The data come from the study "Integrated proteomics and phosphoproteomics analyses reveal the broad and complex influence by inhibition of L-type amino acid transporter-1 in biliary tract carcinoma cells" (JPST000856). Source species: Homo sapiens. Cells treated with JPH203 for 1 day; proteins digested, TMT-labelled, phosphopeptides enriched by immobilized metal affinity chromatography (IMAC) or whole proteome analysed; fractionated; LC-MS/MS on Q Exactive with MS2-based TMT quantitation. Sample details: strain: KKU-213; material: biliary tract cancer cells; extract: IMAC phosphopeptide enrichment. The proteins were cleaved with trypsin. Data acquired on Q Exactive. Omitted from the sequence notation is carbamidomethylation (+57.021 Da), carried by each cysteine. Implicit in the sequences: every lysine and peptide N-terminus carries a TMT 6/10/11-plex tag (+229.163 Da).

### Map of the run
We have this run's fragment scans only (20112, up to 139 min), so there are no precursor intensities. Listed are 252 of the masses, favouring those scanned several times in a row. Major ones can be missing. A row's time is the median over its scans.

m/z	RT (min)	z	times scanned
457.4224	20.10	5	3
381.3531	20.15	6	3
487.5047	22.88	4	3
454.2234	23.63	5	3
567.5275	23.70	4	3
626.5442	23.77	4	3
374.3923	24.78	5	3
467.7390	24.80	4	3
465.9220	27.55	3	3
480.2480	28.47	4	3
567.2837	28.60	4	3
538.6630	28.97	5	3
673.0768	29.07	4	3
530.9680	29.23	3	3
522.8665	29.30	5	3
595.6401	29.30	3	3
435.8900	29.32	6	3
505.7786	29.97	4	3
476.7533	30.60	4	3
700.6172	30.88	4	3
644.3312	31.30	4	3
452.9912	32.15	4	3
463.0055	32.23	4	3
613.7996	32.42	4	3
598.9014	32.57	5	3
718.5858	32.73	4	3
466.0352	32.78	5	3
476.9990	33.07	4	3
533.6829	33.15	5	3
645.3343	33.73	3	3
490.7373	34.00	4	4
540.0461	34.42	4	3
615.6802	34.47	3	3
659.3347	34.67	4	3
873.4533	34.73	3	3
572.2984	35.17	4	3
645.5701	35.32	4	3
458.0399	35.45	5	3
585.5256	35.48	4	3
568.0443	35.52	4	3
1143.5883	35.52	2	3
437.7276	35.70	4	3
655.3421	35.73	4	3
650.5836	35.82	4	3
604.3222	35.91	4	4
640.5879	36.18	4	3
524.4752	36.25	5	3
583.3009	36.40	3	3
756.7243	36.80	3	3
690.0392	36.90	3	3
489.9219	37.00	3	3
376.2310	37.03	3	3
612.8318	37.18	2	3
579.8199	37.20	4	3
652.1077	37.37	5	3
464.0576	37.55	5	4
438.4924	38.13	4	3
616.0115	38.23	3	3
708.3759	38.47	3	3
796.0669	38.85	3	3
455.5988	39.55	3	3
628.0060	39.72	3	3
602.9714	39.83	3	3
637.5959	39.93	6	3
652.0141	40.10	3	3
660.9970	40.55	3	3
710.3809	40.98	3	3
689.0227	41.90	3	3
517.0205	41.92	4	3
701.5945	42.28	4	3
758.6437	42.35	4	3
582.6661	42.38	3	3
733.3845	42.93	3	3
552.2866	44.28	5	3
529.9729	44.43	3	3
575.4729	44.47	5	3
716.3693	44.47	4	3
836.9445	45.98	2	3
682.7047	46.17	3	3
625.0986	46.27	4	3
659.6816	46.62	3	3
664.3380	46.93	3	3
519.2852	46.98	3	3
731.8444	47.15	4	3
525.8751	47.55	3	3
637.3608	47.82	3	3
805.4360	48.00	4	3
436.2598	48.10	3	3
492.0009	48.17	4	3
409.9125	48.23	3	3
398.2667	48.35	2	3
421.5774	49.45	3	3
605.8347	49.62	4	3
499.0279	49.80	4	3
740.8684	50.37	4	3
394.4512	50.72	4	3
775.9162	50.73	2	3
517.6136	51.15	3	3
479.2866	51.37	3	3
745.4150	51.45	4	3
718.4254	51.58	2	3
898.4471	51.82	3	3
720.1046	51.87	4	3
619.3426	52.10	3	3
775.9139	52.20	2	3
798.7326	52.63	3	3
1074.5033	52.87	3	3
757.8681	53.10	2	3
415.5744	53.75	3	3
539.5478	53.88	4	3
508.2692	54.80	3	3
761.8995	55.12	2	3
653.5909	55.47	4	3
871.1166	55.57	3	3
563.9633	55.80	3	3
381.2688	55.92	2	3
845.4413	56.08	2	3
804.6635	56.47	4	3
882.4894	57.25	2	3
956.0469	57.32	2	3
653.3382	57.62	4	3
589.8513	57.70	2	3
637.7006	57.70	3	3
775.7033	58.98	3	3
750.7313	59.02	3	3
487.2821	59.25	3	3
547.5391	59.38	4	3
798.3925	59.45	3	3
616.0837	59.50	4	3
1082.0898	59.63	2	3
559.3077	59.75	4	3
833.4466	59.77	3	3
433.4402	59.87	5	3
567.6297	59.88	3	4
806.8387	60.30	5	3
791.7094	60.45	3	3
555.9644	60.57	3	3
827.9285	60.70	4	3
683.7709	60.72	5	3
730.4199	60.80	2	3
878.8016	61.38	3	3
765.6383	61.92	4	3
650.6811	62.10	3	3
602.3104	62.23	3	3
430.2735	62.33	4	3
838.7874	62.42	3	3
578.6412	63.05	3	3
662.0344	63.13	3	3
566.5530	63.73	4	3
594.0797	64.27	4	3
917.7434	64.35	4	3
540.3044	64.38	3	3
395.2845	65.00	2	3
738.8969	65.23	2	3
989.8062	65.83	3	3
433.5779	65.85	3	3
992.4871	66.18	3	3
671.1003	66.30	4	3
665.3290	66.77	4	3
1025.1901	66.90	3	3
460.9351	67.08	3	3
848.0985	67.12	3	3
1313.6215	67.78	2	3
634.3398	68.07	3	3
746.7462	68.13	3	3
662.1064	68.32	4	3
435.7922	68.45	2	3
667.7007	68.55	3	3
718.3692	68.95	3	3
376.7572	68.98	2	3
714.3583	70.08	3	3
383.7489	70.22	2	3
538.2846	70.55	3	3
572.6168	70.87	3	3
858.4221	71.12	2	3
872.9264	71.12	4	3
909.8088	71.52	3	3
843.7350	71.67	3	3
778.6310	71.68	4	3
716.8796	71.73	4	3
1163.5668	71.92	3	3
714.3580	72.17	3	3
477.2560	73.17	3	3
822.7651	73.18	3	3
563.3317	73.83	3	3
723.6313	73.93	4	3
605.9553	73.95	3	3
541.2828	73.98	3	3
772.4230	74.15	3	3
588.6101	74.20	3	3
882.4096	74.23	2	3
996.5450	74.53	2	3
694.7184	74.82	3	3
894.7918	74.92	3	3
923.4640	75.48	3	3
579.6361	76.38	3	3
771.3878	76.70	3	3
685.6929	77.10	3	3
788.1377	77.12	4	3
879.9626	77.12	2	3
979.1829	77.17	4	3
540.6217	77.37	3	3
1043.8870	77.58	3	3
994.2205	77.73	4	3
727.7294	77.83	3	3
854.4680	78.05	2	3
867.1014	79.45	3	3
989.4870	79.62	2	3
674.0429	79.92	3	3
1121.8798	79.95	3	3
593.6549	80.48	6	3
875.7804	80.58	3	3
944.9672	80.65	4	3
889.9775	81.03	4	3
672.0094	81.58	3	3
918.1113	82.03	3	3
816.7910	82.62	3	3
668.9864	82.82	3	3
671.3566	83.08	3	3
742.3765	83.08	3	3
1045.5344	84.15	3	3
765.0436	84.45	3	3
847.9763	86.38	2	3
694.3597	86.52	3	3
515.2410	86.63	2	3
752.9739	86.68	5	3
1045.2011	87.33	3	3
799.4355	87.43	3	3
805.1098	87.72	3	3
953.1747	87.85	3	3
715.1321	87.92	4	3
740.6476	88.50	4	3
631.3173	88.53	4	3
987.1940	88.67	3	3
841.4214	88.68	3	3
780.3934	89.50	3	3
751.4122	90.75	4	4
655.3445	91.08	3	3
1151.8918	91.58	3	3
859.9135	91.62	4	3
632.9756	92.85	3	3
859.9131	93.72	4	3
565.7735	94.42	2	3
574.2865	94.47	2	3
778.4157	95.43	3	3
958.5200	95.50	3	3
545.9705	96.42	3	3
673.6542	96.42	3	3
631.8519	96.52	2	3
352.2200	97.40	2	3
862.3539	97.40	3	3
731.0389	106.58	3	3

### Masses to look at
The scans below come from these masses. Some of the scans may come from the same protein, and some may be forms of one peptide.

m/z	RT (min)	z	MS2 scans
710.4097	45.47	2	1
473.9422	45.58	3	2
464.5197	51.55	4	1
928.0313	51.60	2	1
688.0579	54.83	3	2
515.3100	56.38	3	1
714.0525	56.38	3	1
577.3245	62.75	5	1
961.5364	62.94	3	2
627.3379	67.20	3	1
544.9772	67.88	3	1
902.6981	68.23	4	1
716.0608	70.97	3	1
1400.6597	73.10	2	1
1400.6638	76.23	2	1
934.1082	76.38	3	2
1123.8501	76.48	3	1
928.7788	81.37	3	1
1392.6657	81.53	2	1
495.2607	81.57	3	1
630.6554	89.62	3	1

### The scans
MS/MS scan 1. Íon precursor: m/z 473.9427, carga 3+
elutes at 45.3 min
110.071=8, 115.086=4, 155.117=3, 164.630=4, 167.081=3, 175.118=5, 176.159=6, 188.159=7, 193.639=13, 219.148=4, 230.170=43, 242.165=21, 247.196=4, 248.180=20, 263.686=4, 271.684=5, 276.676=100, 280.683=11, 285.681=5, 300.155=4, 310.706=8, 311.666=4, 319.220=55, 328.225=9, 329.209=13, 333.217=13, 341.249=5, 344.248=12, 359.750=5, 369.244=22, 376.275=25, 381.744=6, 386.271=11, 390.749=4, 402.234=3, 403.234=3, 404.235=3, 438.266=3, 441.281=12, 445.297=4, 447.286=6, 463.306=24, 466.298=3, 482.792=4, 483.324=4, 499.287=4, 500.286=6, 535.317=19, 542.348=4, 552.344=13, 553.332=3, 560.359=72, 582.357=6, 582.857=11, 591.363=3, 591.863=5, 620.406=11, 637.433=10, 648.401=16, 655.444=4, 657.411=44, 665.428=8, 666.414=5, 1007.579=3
Top candidate: RPS(ph)LPPSK
Confidence in the match: very high, 99%
Runners-up: none close
Source protein: Zinc finger CCCH domain-containing protein 14 (ZC3H14, Q6PJT7)
Fragment ions:
- y1, 376.275
- y2, 463.306
- y3, 560.359
- y3^2, 280.683
- y4, 657.411
- y4^2, 329.209
- b1, 386.271
- b1^2, 193.639
- b2, 483.324
- b2^2, 242.165
- y2-H2O, 445.297
- y3-H2O, 542.348
- b2-NH3, 466.298
- b3-H3PO4, 552.344
- b3-H3PO4^2, 276.676
- b4-H3PO4, 665.428
- b4-H3PO4^2, 333.217
- b5-H3PO4^2, 381.744
- parent-H3PO4^3, 441.281
- intact tag, 230.170

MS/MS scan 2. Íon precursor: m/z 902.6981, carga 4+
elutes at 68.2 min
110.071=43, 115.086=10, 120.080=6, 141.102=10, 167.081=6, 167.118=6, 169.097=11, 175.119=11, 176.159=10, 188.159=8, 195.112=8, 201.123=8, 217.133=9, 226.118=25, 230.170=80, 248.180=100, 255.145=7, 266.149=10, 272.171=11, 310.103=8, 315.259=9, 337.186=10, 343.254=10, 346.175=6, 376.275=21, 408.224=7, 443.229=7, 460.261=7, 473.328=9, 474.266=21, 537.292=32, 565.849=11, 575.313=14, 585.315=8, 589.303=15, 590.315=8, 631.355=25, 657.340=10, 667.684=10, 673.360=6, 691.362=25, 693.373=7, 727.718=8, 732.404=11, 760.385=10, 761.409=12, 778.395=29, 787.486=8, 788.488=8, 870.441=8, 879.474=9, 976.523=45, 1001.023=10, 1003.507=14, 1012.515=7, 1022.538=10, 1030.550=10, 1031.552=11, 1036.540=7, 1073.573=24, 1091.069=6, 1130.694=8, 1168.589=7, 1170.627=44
Top candidate: no reliable match

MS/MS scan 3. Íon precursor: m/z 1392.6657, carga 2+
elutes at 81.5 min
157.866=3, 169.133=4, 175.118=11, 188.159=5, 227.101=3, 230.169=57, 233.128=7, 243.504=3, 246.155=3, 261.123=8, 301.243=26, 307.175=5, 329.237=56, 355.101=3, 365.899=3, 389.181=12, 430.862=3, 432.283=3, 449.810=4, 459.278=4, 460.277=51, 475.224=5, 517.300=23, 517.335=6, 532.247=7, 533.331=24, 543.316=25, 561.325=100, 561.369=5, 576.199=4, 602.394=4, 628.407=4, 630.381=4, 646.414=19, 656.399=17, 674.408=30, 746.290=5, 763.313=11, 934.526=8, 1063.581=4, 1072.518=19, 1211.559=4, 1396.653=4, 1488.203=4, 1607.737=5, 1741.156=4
Top candidate: VMTIPYQPMPASS(ph)PVICAGGQDR
Confidence in the match: high, 85%
Runners-up: VMTIPYQPMPAS(ph)SPVICAGGQDR [very low, 10%]
Source protein: Poly(rC)-binding protein 1 (PCBP1, Q15365)
Fragment ions for the first candidate:
- y1, 175.118
- y4, 475.224
- y5, 532.247
- y7, 763.313
- y10, 1072.518
- b1, 329.237
- b2, 460.277
- b3, 561.325
- b4, 674.408
- b6, 934.526
- y7-NH3, 746.290
- y14-H3PO4, 1396.653
- b3-H2O, 543.316
- b4-H2O, 656.399
- a1, 301.243
- a2, 432.283
- a3, 533.331
- a4, 646.414
- internal-PY-CO, 233.128
- internal-PY, 261.123
- internal-PYQ, 389.181
- intact tag, 230.169

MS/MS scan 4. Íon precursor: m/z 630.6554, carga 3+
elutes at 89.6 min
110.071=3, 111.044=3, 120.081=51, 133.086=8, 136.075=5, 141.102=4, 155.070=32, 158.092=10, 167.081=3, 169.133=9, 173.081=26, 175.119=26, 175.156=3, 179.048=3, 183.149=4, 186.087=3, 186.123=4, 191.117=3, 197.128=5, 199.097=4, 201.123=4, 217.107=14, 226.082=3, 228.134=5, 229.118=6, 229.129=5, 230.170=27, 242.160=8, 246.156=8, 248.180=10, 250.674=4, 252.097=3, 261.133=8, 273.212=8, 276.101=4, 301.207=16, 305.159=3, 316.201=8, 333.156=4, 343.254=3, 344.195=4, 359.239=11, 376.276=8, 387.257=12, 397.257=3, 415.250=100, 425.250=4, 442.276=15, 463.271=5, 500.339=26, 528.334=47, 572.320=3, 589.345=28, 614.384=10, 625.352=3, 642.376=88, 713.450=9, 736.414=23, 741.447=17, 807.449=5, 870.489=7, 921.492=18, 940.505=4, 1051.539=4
Top candidate: ANINVENAFFT(ph)LAR with an M+1 precursor
Confidence in the match: very high, 99%
Runners-up: none close
Source protein: Ras-related protein Rab-8A (RAB8A, P61006)
Fragment ions:
- y1, 175.119
- y2, 246.156
- y3, 359.239
- b1, 301.207
- b2, 415.250
- b3, 528.334
- b4, 642.376
- b5, 741.447
- b6, 870.489
- y1-NH3, 158.092
- y2-NH3, 229.129
- y4-H3PO4, 442.276
- y5-H3PO4, 589.345
- y6-H3PO4, 736.414
- y7-H3PO4, 807.449
- y8-H3PO4, 921.492
- b4-NH3, 625.352
- a1, 273.212
- a2, 387.257
- a3, 500.339
- a4, 614.384
- a5, 713.450
- internal-NA, 186.087
- internal-VE-CO, 201.123
- internal-NI, 228.134
- internal-VE, 229.118
- internal-NAF, 333.156
- immonium F, 120.081
- intact tag, 230.170

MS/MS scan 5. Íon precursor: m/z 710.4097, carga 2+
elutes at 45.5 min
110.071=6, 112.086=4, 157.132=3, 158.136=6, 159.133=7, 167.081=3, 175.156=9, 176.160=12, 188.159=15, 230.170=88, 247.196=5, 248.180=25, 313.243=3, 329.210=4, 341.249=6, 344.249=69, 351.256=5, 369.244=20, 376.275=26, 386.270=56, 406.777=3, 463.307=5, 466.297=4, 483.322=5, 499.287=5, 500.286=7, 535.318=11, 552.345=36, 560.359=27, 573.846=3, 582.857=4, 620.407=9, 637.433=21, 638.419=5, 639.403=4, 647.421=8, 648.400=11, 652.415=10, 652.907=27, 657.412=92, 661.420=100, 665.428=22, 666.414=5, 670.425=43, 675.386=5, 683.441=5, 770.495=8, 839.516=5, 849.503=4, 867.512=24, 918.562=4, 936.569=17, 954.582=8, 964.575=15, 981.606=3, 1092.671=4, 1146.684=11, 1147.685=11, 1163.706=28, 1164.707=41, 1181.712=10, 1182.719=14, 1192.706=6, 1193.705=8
Same neutral mass as scan 1, in a different charge state and at about the same time. Recurring here: that scan's b1, b2, y1, y2, y3, y4 and y4^2.
Top candidate: RPS(ph)LPPSK
Confidence in the match: very high, 99%
Runners-up: none close
Source protein: Zinc finger CCCH domain-containing protein 14 (ZC3H14, Q6PJT7)
Fragment ions:
- y1, 376.275
- y2, 463.307
- y3, 560.359
- y4, 657.412
- y4^2, 329.210
- y5, 770.495
- b1, 386.270
- b2, 483.322
- y4-H2O, 639.403
- y6-H3PO4, 839.516
- y7-H3PO4, 936.569
- b2-NH3, 466.297
- b3-H3PO4, 552.345
- b4-H3PO4, 665.428
- parent-H3PO4^2, 661.420
- immonium R-NH3, 112.086
- intact tag, 230.170

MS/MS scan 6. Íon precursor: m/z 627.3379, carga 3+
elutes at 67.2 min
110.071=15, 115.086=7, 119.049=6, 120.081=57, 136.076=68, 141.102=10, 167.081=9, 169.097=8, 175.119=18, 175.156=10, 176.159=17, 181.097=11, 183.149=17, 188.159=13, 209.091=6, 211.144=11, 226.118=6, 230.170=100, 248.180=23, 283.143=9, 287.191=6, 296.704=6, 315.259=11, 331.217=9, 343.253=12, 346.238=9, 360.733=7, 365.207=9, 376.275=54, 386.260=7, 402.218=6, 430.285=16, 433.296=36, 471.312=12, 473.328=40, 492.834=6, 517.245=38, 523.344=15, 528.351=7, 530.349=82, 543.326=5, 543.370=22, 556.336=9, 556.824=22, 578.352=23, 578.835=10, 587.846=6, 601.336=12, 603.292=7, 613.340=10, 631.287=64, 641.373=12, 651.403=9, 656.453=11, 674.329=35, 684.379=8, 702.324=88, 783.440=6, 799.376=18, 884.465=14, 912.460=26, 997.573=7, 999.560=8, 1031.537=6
Top candidate: GDDNAPLFYQPGK
Confidence in the match: very high, 99%
Runners-up: none close
Source protein: E3 ubiquitin-protein ligase UBR5 (UBR5, O95071)
Fragment ions:
- y1, 376.275
- y2, 433.296
- y3, 530.349
- b1, 287.191
- b2, 402.218
- b3, 517.245
- b4, 631.287
- b5, 702.324
- b6, 799.376
- b7, 912.460
- a4, 603.292
- a5, 674.329
- a7, 884.465
- internal-AP-CO, 141.102
- internal-AP, 169.097
- internal-PL-CO, 183.149
- internal-PL, 211.144
- internal-QP, 226.118
- immonium F, 120.081
- immonium Y, 136.076
- intact tag, 230.170

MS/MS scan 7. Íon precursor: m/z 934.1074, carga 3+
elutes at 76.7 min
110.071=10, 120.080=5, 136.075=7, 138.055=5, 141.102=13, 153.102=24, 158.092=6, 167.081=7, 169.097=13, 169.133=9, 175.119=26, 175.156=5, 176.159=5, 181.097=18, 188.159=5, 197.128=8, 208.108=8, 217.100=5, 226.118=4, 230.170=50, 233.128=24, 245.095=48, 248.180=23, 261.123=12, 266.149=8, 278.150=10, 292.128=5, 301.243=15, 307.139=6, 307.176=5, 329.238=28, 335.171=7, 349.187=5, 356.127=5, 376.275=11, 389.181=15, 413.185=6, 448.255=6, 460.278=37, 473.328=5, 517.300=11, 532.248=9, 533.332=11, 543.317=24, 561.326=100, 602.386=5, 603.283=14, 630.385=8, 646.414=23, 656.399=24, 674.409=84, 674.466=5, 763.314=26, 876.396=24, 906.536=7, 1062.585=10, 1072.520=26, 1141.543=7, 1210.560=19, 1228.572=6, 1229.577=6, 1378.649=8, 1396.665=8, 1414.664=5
Relative to scan 3, the neutral mass is about 15.98 Da heavier. The peaks in common include that scan's b1, b2, b3, b4, y1, y5, y7 and y10.
Top candidate: VMTIPYQPM(ox)PASS(ph)PVICAGGQDR
Confidence in the match: high, 90%
Runners-up: VMTIPYQPM(ox)PAS(ph)SPVICAGGQDR [very low, 5%]
Source protein: Poly(rC)-binding protein 1 (PCBP1, Q15365)
Fragment ions for the first candidate:
- y1, 175.119
- y5, 532.248
- y6, 603.283
- y7, 763.314
- y8, 876.396
- y10, 1072.520
- b1, 329.238
- b2, 460.278
- b3, 561.326
- b4, 674.409
- b7, 1062.585
- y1-NH3, 158.092
- y11-H3PO4, 1141.543
- y12-H3PO4, 1228.572
- y14-H3PO4, 1396.665
- b3-H2O, 543.317
- b4-H2O, 656.399
- a1, 301.243
- a3, 533.332
- a4, 646.414
- internal-PA-CO, 141.102
- internal-PA, 169.097
- internal-PV-CO, 169.133
- internal-PV, 197.128
- internal-PM(ox)-CO, 217.100
- internal-QP, 226.118
- internal-PY-CO, 233.128
- internal-PM(ox), 245.095
- internal-PY, 261.123
- internal-YQ, 292.128
- internal-PYQ, 389.181
- internal-PM(ox)PA, 413.185
- immonium Y, 136.075
- intact tag, 230.170
- y12-H3PO4 M+1, 1229.577

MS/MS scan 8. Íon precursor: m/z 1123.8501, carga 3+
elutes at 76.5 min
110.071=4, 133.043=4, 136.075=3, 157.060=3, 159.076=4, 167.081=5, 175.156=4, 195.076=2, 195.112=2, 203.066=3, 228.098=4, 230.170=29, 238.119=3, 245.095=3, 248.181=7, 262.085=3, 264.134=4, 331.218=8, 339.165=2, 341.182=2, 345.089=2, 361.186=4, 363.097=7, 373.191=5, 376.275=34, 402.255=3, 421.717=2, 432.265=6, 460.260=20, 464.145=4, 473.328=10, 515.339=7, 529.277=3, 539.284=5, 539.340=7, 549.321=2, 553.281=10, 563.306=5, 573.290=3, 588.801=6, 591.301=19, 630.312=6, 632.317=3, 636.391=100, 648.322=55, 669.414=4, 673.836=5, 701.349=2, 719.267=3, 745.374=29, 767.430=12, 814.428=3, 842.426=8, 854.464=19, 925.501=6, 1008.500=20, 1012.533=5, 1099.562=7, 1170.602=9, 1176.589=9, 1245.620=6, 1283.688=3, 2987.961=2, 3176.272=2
Top candidate: TEMGPPPS(ph)P(ox)ASTCSDASSIASSASMPYK with an M+1 precursor
Confidence in the match: very high, 98%
Runners-up: none close
Source protein: E3 ubiquitin-protein ligase UBR5 (UBR5, O95071)
Fragment ions:
- y1, 376.275
- y2, 539.340
- y3, 636.391
- y4, 767.430
- y5, 854.464
- y6, 925.501
- y7, 1012.533
- y8, 1099.562
- y9, 1170.602
- y10, 1283.688
- b1, 331.218
- b2, 460.260
- b3, 591.301
- b4, 648.322
- b5, 745.374
- b6, 842.426
- b3-H2O, 573.290
- b4-H2O, 630.312
- b8-H3PO4, 1008.500
- a2, 432.265
- a3, 563.306
- a6, 814.428
- internal-AS, 159.076
- internal-PP, 195.112
- internal-SD, 203.066
- internal-TC, 262.085
- internal-CSD-H2O, 345.089
- internal-CSD, 363.097
- internal-TCSD, 464.145
- immonium C(cam), 133.043
- immonium Y, 136.075
- intact tag, 230.170

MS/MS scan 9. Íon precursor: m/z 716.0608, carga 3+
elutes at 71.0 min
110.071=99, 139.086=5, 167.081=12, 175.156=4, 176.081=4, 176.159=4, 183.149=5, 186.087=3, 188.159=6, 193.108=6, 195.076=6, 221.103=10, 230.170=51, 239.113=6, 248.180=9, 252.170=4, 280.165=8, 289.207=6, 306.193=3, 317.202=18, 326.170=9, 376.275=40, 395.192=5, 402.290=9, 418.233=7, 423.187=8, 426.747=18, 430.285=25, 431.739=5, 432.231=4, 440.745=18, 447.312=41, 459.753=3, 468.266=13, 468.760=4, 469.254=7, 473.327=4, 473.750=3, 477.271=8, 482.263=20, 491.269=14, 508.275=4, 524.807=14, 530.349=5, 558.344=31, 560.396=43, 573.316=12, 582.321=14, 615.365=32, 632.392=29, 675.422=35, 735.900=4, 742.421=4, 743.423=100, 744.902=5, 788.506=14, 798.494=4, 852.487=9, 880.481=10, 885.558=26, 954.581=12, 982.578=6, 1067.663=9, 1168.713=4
Top candidate: SIQGQHTIS(ph)PLDLAK
Confidence in the match: very high, 98%
Runners-up: none close
Source protein: Poly(rC)-binding protein 1 (PCBP1, Q15365)
Fragment ions:
- y1, 376.275
- y2, 447.312
- y3, 560.396
- y4, 675.422
- y5, 788.506
- y6, 885.558
- b1, 317.202
- b2, 430.285
- b3, 558.344
- b4, 615.365
- b5, 743.423
- b6, 880.481
- b6^2, 440.745
- b7^2, 491.269
- y7-H3PO4, 954.581
- y8-H3PO4, 1067.663
- y9-H3PO4, 1168.713
- b6-H2O^2, 431.739
- b6-NH3^2, 432.231
- b7-H2O^2, 482.263
- b9-H3PO4^2, 582.321
- b12-H3PO4^2, 744.902
- a1, 289.207
- a2, 402.290
- a3, 530.349
- a6, 852.487
- internal-QG, 186.087
- internal-HT-H2O, 221.103
- internal-HT, 239.113
- internal-PLD, 326.170
- immonium H, 110.071
- intact tag, 230.170

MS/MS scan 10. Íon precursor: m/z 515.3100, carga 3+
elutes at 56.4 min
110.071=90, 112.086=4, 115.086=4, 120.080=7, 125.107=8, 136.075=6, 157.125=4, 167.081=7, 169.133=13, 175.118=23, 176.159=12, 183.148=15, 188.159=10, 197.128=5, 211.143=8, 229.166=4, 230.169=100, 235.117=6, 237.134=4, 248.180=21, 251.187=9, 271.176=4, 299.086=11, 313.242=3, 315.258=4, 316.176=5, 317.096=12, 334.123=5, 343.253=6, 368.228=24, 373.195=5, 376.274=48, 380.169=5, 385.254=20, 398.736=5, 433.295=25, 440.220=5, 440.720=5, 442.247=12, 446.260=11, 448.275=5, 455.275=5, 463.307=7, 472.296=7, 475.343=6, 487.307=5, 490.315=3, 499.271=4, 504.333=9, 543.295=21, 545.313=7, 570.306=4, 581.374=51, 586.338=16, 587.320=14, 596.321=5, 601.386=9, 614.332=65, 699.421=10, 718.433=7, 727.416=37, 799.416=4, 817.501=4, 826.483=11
Top candidate: unknown

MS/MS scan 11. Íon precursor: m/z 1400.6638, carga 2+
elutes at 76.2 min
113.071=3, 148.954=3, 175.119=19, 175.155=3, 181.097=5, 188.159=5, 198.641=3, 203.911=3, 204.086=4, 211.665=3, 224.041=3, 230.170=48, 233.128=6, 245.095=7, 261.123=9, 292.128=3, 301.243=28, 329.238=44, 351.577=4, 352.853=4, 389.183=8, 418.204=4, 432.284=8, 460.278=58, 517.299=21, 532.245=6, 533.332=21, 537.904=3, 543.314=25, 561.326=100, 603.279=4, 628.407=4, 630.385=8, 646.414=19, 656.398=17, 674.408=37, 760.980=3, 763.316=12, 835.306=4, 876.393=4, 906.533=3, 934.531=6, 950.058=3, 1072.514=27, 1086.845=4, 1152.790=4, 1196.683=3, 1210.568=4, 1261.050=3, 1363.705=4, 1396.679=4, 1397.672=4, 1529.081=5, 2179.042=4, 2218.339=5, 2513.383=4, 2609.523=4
Same neutral mass as scan 7, in a different charge state and at about the same time. Shared peaks include that scan's b3, b4, y1, y5, y6, y7, y8 and y10.
Top candidate: VMTIPYQPM(ox)PASS(ph)PVICAGGQDR
Confidence in the match: high, 85%
Runners-up: VMTIPYQPM(ox)PAS(ph)SPVICAGGQDR [very low, 10%]
Source protein: Poly(rC)-binding protein 1 (PCBP1, Q15365)
Fragment ions for the first candidate:
- y1, 175.119
- y3, 418.204
- y5, 532.245
- y6, 603.279
- y7, 763.316
- y8, 876.393
- y10, 1072.514
- b1, 329.238
- b2, 460.278
- b3, 561.326
- b4, 674.408
- b6, 934.531
- y14-H3PO4, 1396.679
- b3-H2O, 543.314
- b4-H2O, 656.398
- a1, 301.243
- a2, 432.284
- a3, 533.332
- a4, 646.414
- a6, 906.533
- internal-PY-CO, 233.128
- internal-PM(ox), 245.095
- internal-PY, 261.123
- internal-YQ, 292.128
- internal-PYQ, 389.183
- intact tag, 230.170
- y14-H3PO4 M+1, 1397.672

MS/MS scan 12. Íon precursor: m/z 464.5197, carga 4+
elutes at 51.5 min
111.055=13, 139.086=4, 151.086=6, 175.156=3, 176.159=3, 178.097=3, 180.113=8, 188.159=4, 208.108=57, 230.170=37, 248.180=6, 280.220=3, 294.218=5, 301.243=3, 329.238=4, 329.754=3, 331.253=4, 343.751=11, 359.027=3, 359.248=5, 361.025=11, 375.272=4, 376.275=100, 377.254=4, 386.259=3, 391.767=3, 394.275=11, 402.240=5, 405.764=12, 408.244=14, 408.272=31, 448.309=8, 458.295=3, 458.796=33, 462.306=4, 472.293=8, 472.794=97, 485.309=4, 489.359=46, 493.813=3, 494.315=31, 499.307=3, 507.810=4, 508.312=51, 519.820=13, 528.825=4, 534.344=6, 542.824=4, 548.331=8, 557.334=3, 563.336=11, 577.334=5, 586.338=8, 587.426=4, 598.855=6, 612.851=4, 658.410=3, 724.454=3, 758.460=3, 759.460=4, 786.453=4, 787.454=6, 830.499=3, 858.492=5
Top candidate: VKEEAS(ph)SPLK
Confidence in the match: low, 60%
Runners-up: VKEEASS(ph)PLK [very low, 35%]
Source protein: Arginine-glutamic acid dipeptide repeats protein (RERE, Q9P2R6)
Fragment ions for the first candidate:
- y1, 376.275
- y2, 489.359
- b1, 329.238
- b2^2, 343.751
- b3^2, 408.272
- b4^2, 472.794
- b5^2, 508.312
- y1-NH3, 359.248
- b5-H2O^2, 499.307
- b6-H3PO4^2, 542.824
- b7-H3PO4^2, 586.338
- a1, 301.243
- intact tag, 230.170

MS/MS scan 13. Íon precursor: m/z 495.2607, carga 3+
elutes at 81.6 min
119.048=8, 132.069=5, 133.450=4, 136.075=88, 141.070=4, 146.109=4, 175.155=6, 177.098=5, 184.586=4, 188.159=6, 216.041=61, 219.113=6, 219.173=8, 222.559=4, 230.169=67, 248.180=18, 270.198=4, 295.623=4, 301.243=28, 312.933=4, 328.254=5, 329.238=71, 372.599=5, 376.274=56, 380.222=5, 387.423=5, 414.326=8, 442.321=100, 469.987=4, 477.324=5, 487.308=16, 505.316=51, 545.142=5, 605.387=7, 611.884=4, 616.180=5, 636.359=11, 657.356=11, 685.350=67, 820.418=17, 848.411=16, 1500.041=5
Top candidate: VLY(ph)YMEK
Confidence in the match: high, 85%
Runners-up: VLYY(ph)MEK [very low, 15%]
Source protein: Lipolysis-stimulated lipoprotein receptor (LSR, Q86X29)
Fragment ions for the first candidate:
- y1, 376.274
- y2, 505.316
- y3, 636.359
- b1, 329.238
- b2, 442.321
- b3, 685.350
- b4, 848.411
- y2-H2O, 487.308
- a1, 301.243
- a2, 414.326
- a3, 657.356
- a4, 820.418
- immonium Y, 136.075
- immonium Y(ph), 216.041
- intact tag, 230.169

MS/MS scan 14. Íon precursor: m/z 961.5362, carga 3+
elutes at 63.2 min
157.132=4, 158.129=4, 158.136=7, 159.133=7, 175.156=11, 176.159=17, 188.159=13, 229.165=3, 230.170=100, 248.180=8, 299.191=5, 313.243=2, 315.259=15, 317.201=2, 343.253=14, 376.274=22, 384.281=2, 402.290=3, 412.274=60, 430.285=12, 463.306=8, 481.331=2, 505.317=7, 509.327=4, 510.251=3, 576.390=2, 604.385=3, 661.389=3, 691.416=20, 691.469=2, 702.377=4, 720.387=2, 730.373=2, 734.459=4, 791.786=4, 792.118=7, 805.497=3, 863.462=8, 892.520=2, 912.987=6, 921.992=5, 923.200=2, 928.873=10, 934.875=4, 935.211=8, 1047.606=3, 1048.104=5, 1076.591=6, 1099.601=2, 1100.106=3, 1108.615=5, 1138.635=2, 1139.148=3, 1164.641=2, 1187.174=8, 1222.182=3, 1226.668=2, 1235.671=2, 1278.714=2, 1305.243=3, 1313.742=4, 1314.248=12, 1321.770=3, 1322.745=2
Top candidate: IS(ph)PPIKEEETKGDSVEK
Confidence in the match: very high, 99%
Runners-up: none close
Source protein: Zinc finger CCCH domain-containing protein 14 (ZC3H14, Q6PJT7)
Fragment ions:
- y1, 376.274
- y2, 505.317
- y3, 604.385
- y4, 691.416
- y6, 863.462
- y8, 1321.770
- y8^2, 661.389
- y15^2, 1187.174
- y15^3, 791.786
- b1, 343.253
- b2, 510.251
- b2-H3PO4, 412.274
- b3-H3PO4, 509.327
- b13-H3PO4^2, 1047.606
- a1, 315.259
- parent-H3PO4^3, 928.873
- intact tag, 230.170
- y15^3 M+1, 792.118
- b13-H3PO4^2 M+1, 1048.104

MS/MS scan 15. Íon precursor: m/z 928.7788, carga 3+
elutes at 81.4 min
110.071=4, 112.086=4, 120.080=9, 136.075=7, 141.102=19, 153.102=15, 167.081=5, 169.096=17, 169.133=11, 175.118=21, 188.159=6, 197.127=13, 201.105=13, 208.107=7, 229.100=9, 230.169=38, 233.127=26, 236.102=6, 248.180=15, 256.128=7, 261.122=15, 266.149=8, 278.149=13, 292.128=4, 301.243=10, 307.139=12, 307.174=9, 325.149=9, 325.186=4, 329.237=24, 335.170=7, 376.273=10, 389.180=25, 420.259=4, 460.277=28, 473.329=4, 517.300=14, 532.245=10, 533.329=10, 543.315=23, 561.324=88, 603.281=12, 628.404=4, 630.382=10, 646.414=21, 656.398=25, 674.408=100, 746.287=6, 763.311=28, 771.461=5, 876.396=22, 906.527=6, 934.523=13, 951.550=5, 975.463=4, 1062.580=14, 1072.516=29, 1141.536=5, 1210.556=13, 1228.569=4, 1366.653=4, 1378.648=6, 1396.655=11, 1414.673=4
Same neutral mass as scan 3, in a different charge state and at about the same time. Shared peaks include scan 3's b2, b3, b4, b6, y1, y5, y7 and y10.
Top candidate: VMTIPYQPMPASS(ph)PVICAGGQDR
Confidence in the match: high, 95%
Runners-up: VMTIPYQPMPAS(ph)SPVICAGGQDR [very low, 5%]
Source protein: Poly(rC)-binding protein 1 (PCBP1, Q15365)
Fragment ions for the first candidate:
- y1, 175.118
- y5, 532.245
- y6, 603.281
- y7, 763.311
- y8, 876.396
- y9, 975.463
- y10, 1072.516
- b1, 329.237
- b2, 460.277
- b3, 561.324
- b4, 674.408
- b5, 771.461
- b6, 934.523
- b7, 1062.580
- y7-NH3, 746.287
- y11-H3PO4, 1141.536
- y12-H3PO4, 1228.569
- y14-H3PO4, 1396.655
- b3-H2O, 543.315
- b4-H2O, 656.398
- a1, 301.243
- a3, 533.329
- a4, 646.414
- a6, 906.527
- internal-PA-CO, 141.102
- internal-PA, 169.096
- internal-PV-CO, 169.133
- internal-PV, 197.127
- internal-PM-CO, 201.105
- internal-PM, 229.100
- internal-PY-CO, 233.127
- internal-PAS, 256.128
- internal-PY, 261.122
- internal-YQ, 292.128
- internal-PYQ, 389.180
- immonium R-NH3, 112.086
- immonium Y, 136.075
- intact tag, 230.169

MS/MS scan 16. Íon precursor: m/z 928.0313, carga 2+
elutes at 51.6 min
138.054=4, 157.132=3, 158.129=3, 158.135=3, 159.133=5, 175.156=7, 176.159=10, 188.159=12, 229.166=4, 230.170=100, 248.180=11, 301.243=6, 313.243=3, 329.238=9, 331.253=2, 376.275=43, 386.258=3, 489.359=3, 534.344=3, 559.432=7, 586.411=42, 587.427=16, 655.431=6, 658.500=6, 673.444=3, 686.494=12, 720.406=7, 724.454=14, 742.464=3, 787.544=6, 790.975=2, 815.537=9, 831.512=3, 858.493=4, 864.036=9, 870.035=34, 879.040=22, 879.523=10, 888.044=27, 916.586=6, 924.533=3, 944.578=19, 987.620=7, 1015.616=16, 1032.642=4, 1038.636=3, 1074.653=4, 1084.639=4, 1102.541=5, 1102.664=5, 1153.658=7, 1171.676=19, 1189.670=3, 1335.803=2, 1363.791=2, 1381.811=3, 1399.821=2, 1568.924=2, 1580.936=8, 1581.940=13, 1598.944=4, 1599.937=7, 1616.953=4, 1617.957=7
Top candidate: VKEEASS(ph)PLK
Confidence in the match: high, 90%
Runners-up: VKEEAS(ph)SPLK [very low, 10%]
Source protein: Arginine-glutamic acid dipeptide repeats protein (RERE, Q9P2R6)
Fragment ions for the first candidate:
- y1, 376.275
- y2, 489.359
- y3, 586.411
- b1, 329.238
- b2, 686.494
- b3, 815.537
- b4, 944.578
- b5, 1015.616
- y4-H3PO4, 655.431
- y5-H3PO4, 742.464
- b6-H2O, 1084.639
- b7-H3PO4, 1171.676
- b9-H3PO4, 1381.811
- a1, 301.243
- a2, 658.500
- a3, 787.544
- a4, 916.586
- a5, 987.620
- parent-H3PO4^2, 879.040
- intact tag, 230.170

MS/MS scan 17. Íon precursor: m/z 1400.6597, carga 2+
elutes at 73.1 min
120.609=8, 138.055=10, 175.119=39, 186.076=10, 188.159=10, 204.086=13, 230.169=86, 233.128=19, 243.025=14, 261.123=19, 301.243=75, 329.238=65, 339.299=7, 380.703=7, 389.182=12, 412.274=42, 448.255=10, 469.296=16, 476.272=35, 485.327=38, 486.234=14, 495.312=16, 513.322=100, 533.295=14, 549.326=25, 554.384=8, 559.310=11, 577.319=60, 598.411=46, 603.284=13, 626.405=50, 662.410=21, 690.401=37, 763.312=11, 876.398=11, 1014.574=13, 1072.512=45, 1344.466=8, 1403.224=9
The same neutral mass as scan 7, at another charge, but 4 min earlier. A modification may sit on another residue here, which would move the fragments between the two sites. The peaks in common include that scan's b1, y1, y6, y7, y8 and y10.
Top candidate: VM(ox)TIPYQPMPASS(ph)PVICAGGQDR
Confidence in the match: moderate, 65%
Runners-up: VM(ox)TIPY(ph)QPMPASSPVICAGGQDR [very low, 15%]; VM(ox)TIPYQPMPAS(ph)SPVICAGGQDR [very low, 10%]
Source protein: Poly(rC)-binding protein 1 (PCBP1, Q15365)
Fragment ions for the first candidate:
- y1, 175.119
- y6, 603.284
- y7, 763.312
- y8, 876.398
- y10, 1072.512
- b1, 329.238
- b2, 476.272
- b3, 577.319
- b4, 690.401
- b2-CH4SO, 412.274
- b3-CH4SO, 513.322
- b3-H2O, 559.310
- b4-CH4SO, 626.405
- b7-CH4SO, 1014.574
- a1, 301.243
- a3, 549.326
- a4, 662.410
- internal-PY-CO, 233.128
- internal-PY, 261.123
- internal-PYQ, 389.182
- internal-PYQP, 486.234
- intact tag, 230.169

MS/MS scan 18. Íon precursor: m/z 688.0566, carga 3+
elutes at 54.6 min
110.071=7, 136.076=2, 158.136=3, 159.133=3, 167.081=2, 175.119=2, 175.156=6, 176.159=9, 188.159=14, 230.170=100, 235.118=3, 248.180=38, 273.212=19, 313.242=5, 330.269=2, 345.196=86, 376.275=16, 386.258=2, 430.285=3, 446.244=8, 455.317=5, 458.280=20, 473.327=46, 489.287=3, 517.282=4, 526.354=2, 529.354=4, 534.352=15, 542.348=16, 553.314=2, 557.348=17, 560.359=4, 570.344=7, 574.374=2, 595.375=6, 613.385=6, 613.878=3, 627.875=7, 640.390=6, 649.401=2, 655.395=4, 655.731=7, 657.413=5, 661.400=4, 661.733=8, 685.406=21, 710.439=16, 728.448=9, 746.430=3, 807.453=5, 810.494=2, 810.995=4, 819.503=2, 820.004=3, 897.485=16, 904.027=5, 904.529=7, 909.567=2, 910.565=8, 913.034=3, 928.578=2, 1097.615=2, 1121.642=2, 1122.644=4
Top candidate: DLVQPDKPAS(ph)PK
Confidence in the match: very high, 99%
Runners-up: none close
Source protein: Zinc finger CCCH domain-containing protein 14 (ZC3H14, Q6PJT7)
Fragment ions:
- y1, 376.275
- y2, 473.327
- b1, 345.196
- b2, 458.280
- b3, 557.348
- b4, 685.406
- b6, 897.485
- b7^2, 627.875
- y2-H2O, 455.317
- y3-H3PO4, 542.348
- y4-H3PO4, 613.385
- y5-H3PO4, 710.439
- y6-H3PO4^2, 534.352
- y8-H3PO4^2, 640.390
- y11-H3PO4^2, 810.494
- b10-H3PO4^2, 746.430
- a2, 430.285
- a3, 529.354
- a4, 657.413
- parent-H3PO4^3, 655.395
- internal-KPA, 526.354
- internal-PDK, 570.344
- intact tag, 230.170
- parent-H3PO4^3 M+1, 655.731
- y11-H3PO4^2 M+1, 810.995

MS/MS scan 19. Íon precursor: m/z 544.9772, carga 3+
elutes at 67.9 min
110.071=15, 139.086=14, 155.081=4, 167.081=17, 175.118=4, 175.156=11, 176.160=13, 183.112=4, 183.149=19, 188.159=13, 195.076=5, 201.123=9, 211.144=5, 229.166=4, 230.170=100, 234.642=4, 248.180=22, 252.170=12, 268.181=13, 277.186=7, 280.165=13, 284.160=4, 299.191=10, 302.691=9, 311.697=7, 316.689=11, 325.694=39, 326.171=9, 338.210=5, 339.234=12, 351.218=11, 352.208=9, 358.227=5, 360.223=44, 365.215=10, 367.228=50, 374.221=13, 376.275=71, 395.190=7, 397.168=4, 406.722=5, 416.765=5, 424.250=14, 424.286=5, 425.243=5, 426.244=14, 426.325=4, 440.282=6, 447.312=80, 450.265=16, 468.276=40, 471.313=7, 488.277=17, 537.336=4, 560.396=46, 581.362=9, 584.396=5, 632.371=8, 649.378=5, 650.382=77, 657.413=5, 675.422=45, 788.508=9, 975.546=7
Relative to scan 9, this peptide measures about 513.25 Da lighter. The peaks in common include that scan's y1, y2, y3, y4 and y5. Moved by the same mass, divided by the ion's charge: that scan's b6 to 367.228 (b1 here), b7^2 to 234.642 (b2^2 here).
Top candidate: HTIS(ph)PLDLAK
Confidence in the match: very high, 99%
Runners-up: none close
Source protein: Poly(rC)-binding protein 1 (PCBP1, Q15365)
Fragment ions:
- y1, 376.275
- y2, 447.312
- y3, 560.396
- y4, 675.422
- y5, 788.508
- b1, 367.228
- b2, 468.276
- b2^2, 234.642
- b3, 581.362
- y4-H2O, 657.413
- b2-H2O, 450.265
- b4-H3PO4, 650.382
- b4-H3PO4^2, 325.694
- b5-H3PO4^2, 374.221
- b7-H3PO4, 975.546
- b7-H3PO4^2, 488.277
- a1, 339.234
- a2, 440.282
- internal-PL-CO, 183.149
- internal-PL, 211.144
- internal-PLD, 326.171
- immonium H, 110.071
- intact tag, 230.170

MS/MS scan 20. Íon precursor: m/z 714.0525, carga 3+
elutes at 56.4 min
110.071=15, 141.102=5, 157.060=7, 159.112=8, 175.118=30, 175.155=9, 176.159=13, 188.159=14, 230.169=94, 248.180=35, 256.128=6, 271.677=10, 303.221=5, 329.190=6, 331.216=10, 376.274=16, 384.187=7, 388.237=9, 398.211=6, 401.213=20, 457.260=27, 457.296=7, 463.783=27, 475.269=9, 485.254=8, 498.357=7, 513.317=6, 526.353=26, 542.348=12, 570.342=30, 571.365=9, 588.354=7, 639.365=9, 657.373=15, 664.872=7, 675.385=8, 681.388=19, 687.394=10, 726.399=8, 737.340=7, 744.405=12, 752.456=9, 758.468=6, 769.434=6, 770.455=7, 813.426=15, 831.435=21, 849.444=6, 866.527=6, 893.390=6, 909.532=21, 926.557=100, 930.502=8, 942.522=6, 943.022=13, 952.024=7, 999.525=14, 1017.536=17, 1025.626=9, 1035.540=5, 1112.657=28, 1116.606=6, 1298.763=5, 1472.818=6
Top candidate: TGSISS(ph)SVSVPAKPER
Confidence in the match: low, 50%
Runners-up: TGSIS(ph)SSVSVPAKPER [very low, 25%]; TGSISSS(ph)VSVPAKPER [very low, 10%]; TGS(ph)ISSSVSVPAKPER [very low, 10%]
Source protein: Zinc finger CCCH domain-containing protein 14 (ZC3H14, Q6PJT7)
Fragment ions for the first candidate:
- y1, 175.118
- y3, 401.213
- y4, 758.468
- y6, 926.557
- y6^2, 463.783
- y7, 1025.626
- y7^2, 513.317
- y8, 1112.657
- y10, 1298.763
- b1, 331.216
- b2, 388.237
- b3, 475.269
- b4, 588.354
- b5, 675.385
- y3-NH3, 384.187
- y6-NH3, 909.532
- b3-H2O, 457.260
- b4-H2O, 570.342
- b5-H2O, 657.373
- b6-H3PO4, 744.405
- b7-H3PO4, 831.435
- b8-H3PO4, 930.502
- b9-H3PO4, 1017.536
- b10-H3PO4, 1116.606
- a1, 303.221
- parent-H3PO4^3, 681.388
- internal-PAK, 526.353
- intact tag, 230.169

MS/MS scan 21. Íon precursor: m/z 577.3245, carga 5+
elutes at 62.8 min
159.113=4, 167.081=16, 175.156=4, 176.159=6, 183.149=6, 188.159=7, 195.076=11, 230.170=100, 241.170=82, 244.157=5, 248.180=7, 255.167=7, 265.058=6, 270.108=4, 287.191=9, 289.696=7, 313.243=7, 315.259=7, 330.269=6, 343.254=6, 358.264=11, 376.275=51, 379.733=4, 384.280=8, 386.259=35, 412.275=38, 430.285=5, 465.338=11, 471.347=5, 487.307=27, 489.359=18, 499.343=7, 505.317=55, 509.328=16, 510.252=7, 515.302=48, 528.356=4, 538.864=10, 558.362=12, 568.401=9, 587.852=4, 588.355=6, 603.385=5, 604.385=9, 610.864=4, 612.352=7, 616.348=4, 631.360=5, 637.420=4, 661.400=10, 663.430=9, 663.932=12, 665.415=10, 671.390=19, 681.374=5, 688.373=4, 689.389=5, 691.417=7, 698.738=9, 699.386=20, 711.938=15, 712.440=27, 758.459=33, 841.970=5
Same neutral mass as scan 14, at another charge and at about the same time. Recurring here: that scan's b1, b2, y1, y2, y3 and y4.
Top candidate: IS(ph)PPIKEEETKGDSVEK
Confidence in the match: very high, 99%
Runners-up: none close
Source protein: Zinc finger CCCH domain-containing protein 14 (ZC3H14, Q6PJT7)
Fragment ions:
- y1, 376.275
- y2, 505.317
- y3, 604.385
- y4, 691.417
- y7^2, 610.864
- y12^3, 689.389
- b1, 343.254
- b2, 510.252
- b6^2, 587.852
- y1-H2O, 358.264
- y2-H2O, 487.307
- y2-H2O^2, 244.157
- b2-H3PO4, 412.275
- b3-H3PO4, 509.328
- b6-H3PO4^2, 538.864
- b7-H3PO4^2, 603.385
- a1, 315.259
- internal-PIK, 568.401
- internal-ETK, 588.355
- internal-KEE, 616.348
- internal-TKGD, 631.360
- intact tag, 230.170

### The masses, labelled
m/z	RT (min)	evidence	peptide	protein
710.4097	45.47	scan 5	RPS(ph)LPPSK	ZC3H14
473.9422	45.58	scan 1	RPS(ph)LPPSK	ZC3H14
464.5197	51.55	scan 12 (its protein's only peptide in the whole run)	VKEEAS(ph)SPLK (site uncertain)	RERE (rests on one peptide)
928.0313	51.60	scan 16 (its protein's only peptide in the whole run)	VKEEASS(ph)PLK (site uncertain)	RERE (rests on one peptide)
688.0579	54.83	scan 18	DLVQPDKPAS(ph)PK	ZC3H14
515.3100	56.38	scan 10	unlabelled	-
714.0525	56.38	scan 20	TGSISS(ph)SVSVPAKPER (site uncertain)	ZC3H14
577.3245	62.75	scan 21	IS(ph)PPIKEEETKGDSVEK	ZC3H14
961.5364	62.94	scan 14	IS(ph)PPIKEEETKGDSVEK	ZC3H14
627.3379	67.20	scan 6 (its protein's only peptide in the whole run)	GDDNAPLFYQPGK	UBR5 (rests on one peptide)
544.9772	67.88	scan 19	HTIS(ph)PLDLAK	PCBP1
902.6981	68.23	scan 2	unlabelled	-
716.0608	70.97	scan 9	SIQGQHTIS(ph)PLDLAK	PCBP1
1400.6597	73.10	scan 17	VM(ox)TIPYQPMPASS(ph)PVICAGGQDR (site uncertain)	PCBP1
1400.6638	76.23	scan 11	VMTIPYQPM(ox)PASS(ph)PVICAGGQDR (site uncertain)	PCBP1
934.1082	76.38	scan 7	VMTIPYQPM(ox)PASS(ph)PVICAGGQDR (site uncertain)	PCBP1
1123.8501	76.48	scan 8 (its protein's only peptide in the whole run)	TEMGPPPS(ph)P(ox)ASTCSDASSIASSASMPYK with an M+1 precursor	UBR5 (rests on one peptide)
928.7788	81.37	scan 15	VMTIPYQPMPASS(ph)PVICAGGQDR (site uncertain)	PCBP1
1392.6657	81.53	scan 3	VMTIPYQPMPASS(ph)PVICAGGQDR (site uncertain)	PCBP1
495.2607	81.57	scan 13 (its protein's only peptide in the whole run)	VLY(ph)YMEK (site uncertain)	LSR (rests on one peptide)
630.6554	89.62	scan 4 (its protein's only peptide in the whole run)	ANINVENAFFT(ph)LAR with an M+1 precursor	RAB8A (rests on one peptide)

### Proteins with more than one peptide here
- Scans 1, 5, 14, 18, 20 and 21: 4 peptides of Zinc finger CCCH domain-containing protein 14 (ZC3H14, Q6PJT7). These scans cover residues 325-348, 408-424 and 506-517 of its 736 residues.
- Scans 3, 7, 9, 11, 15, 17 and 19: 3 peptides of Poly(rC)-binding protein 1 (PCBP1, Q15365). These scans cover residues 178-200 and 223-237 of its 356 residues.
- Scans 6 and 8: 2 peptides of E3 ubiquitin-protein ligase UBR5 (UBR5, O95071). These scans cover residues 605-632 and 2498-2510 of its 2799 residues.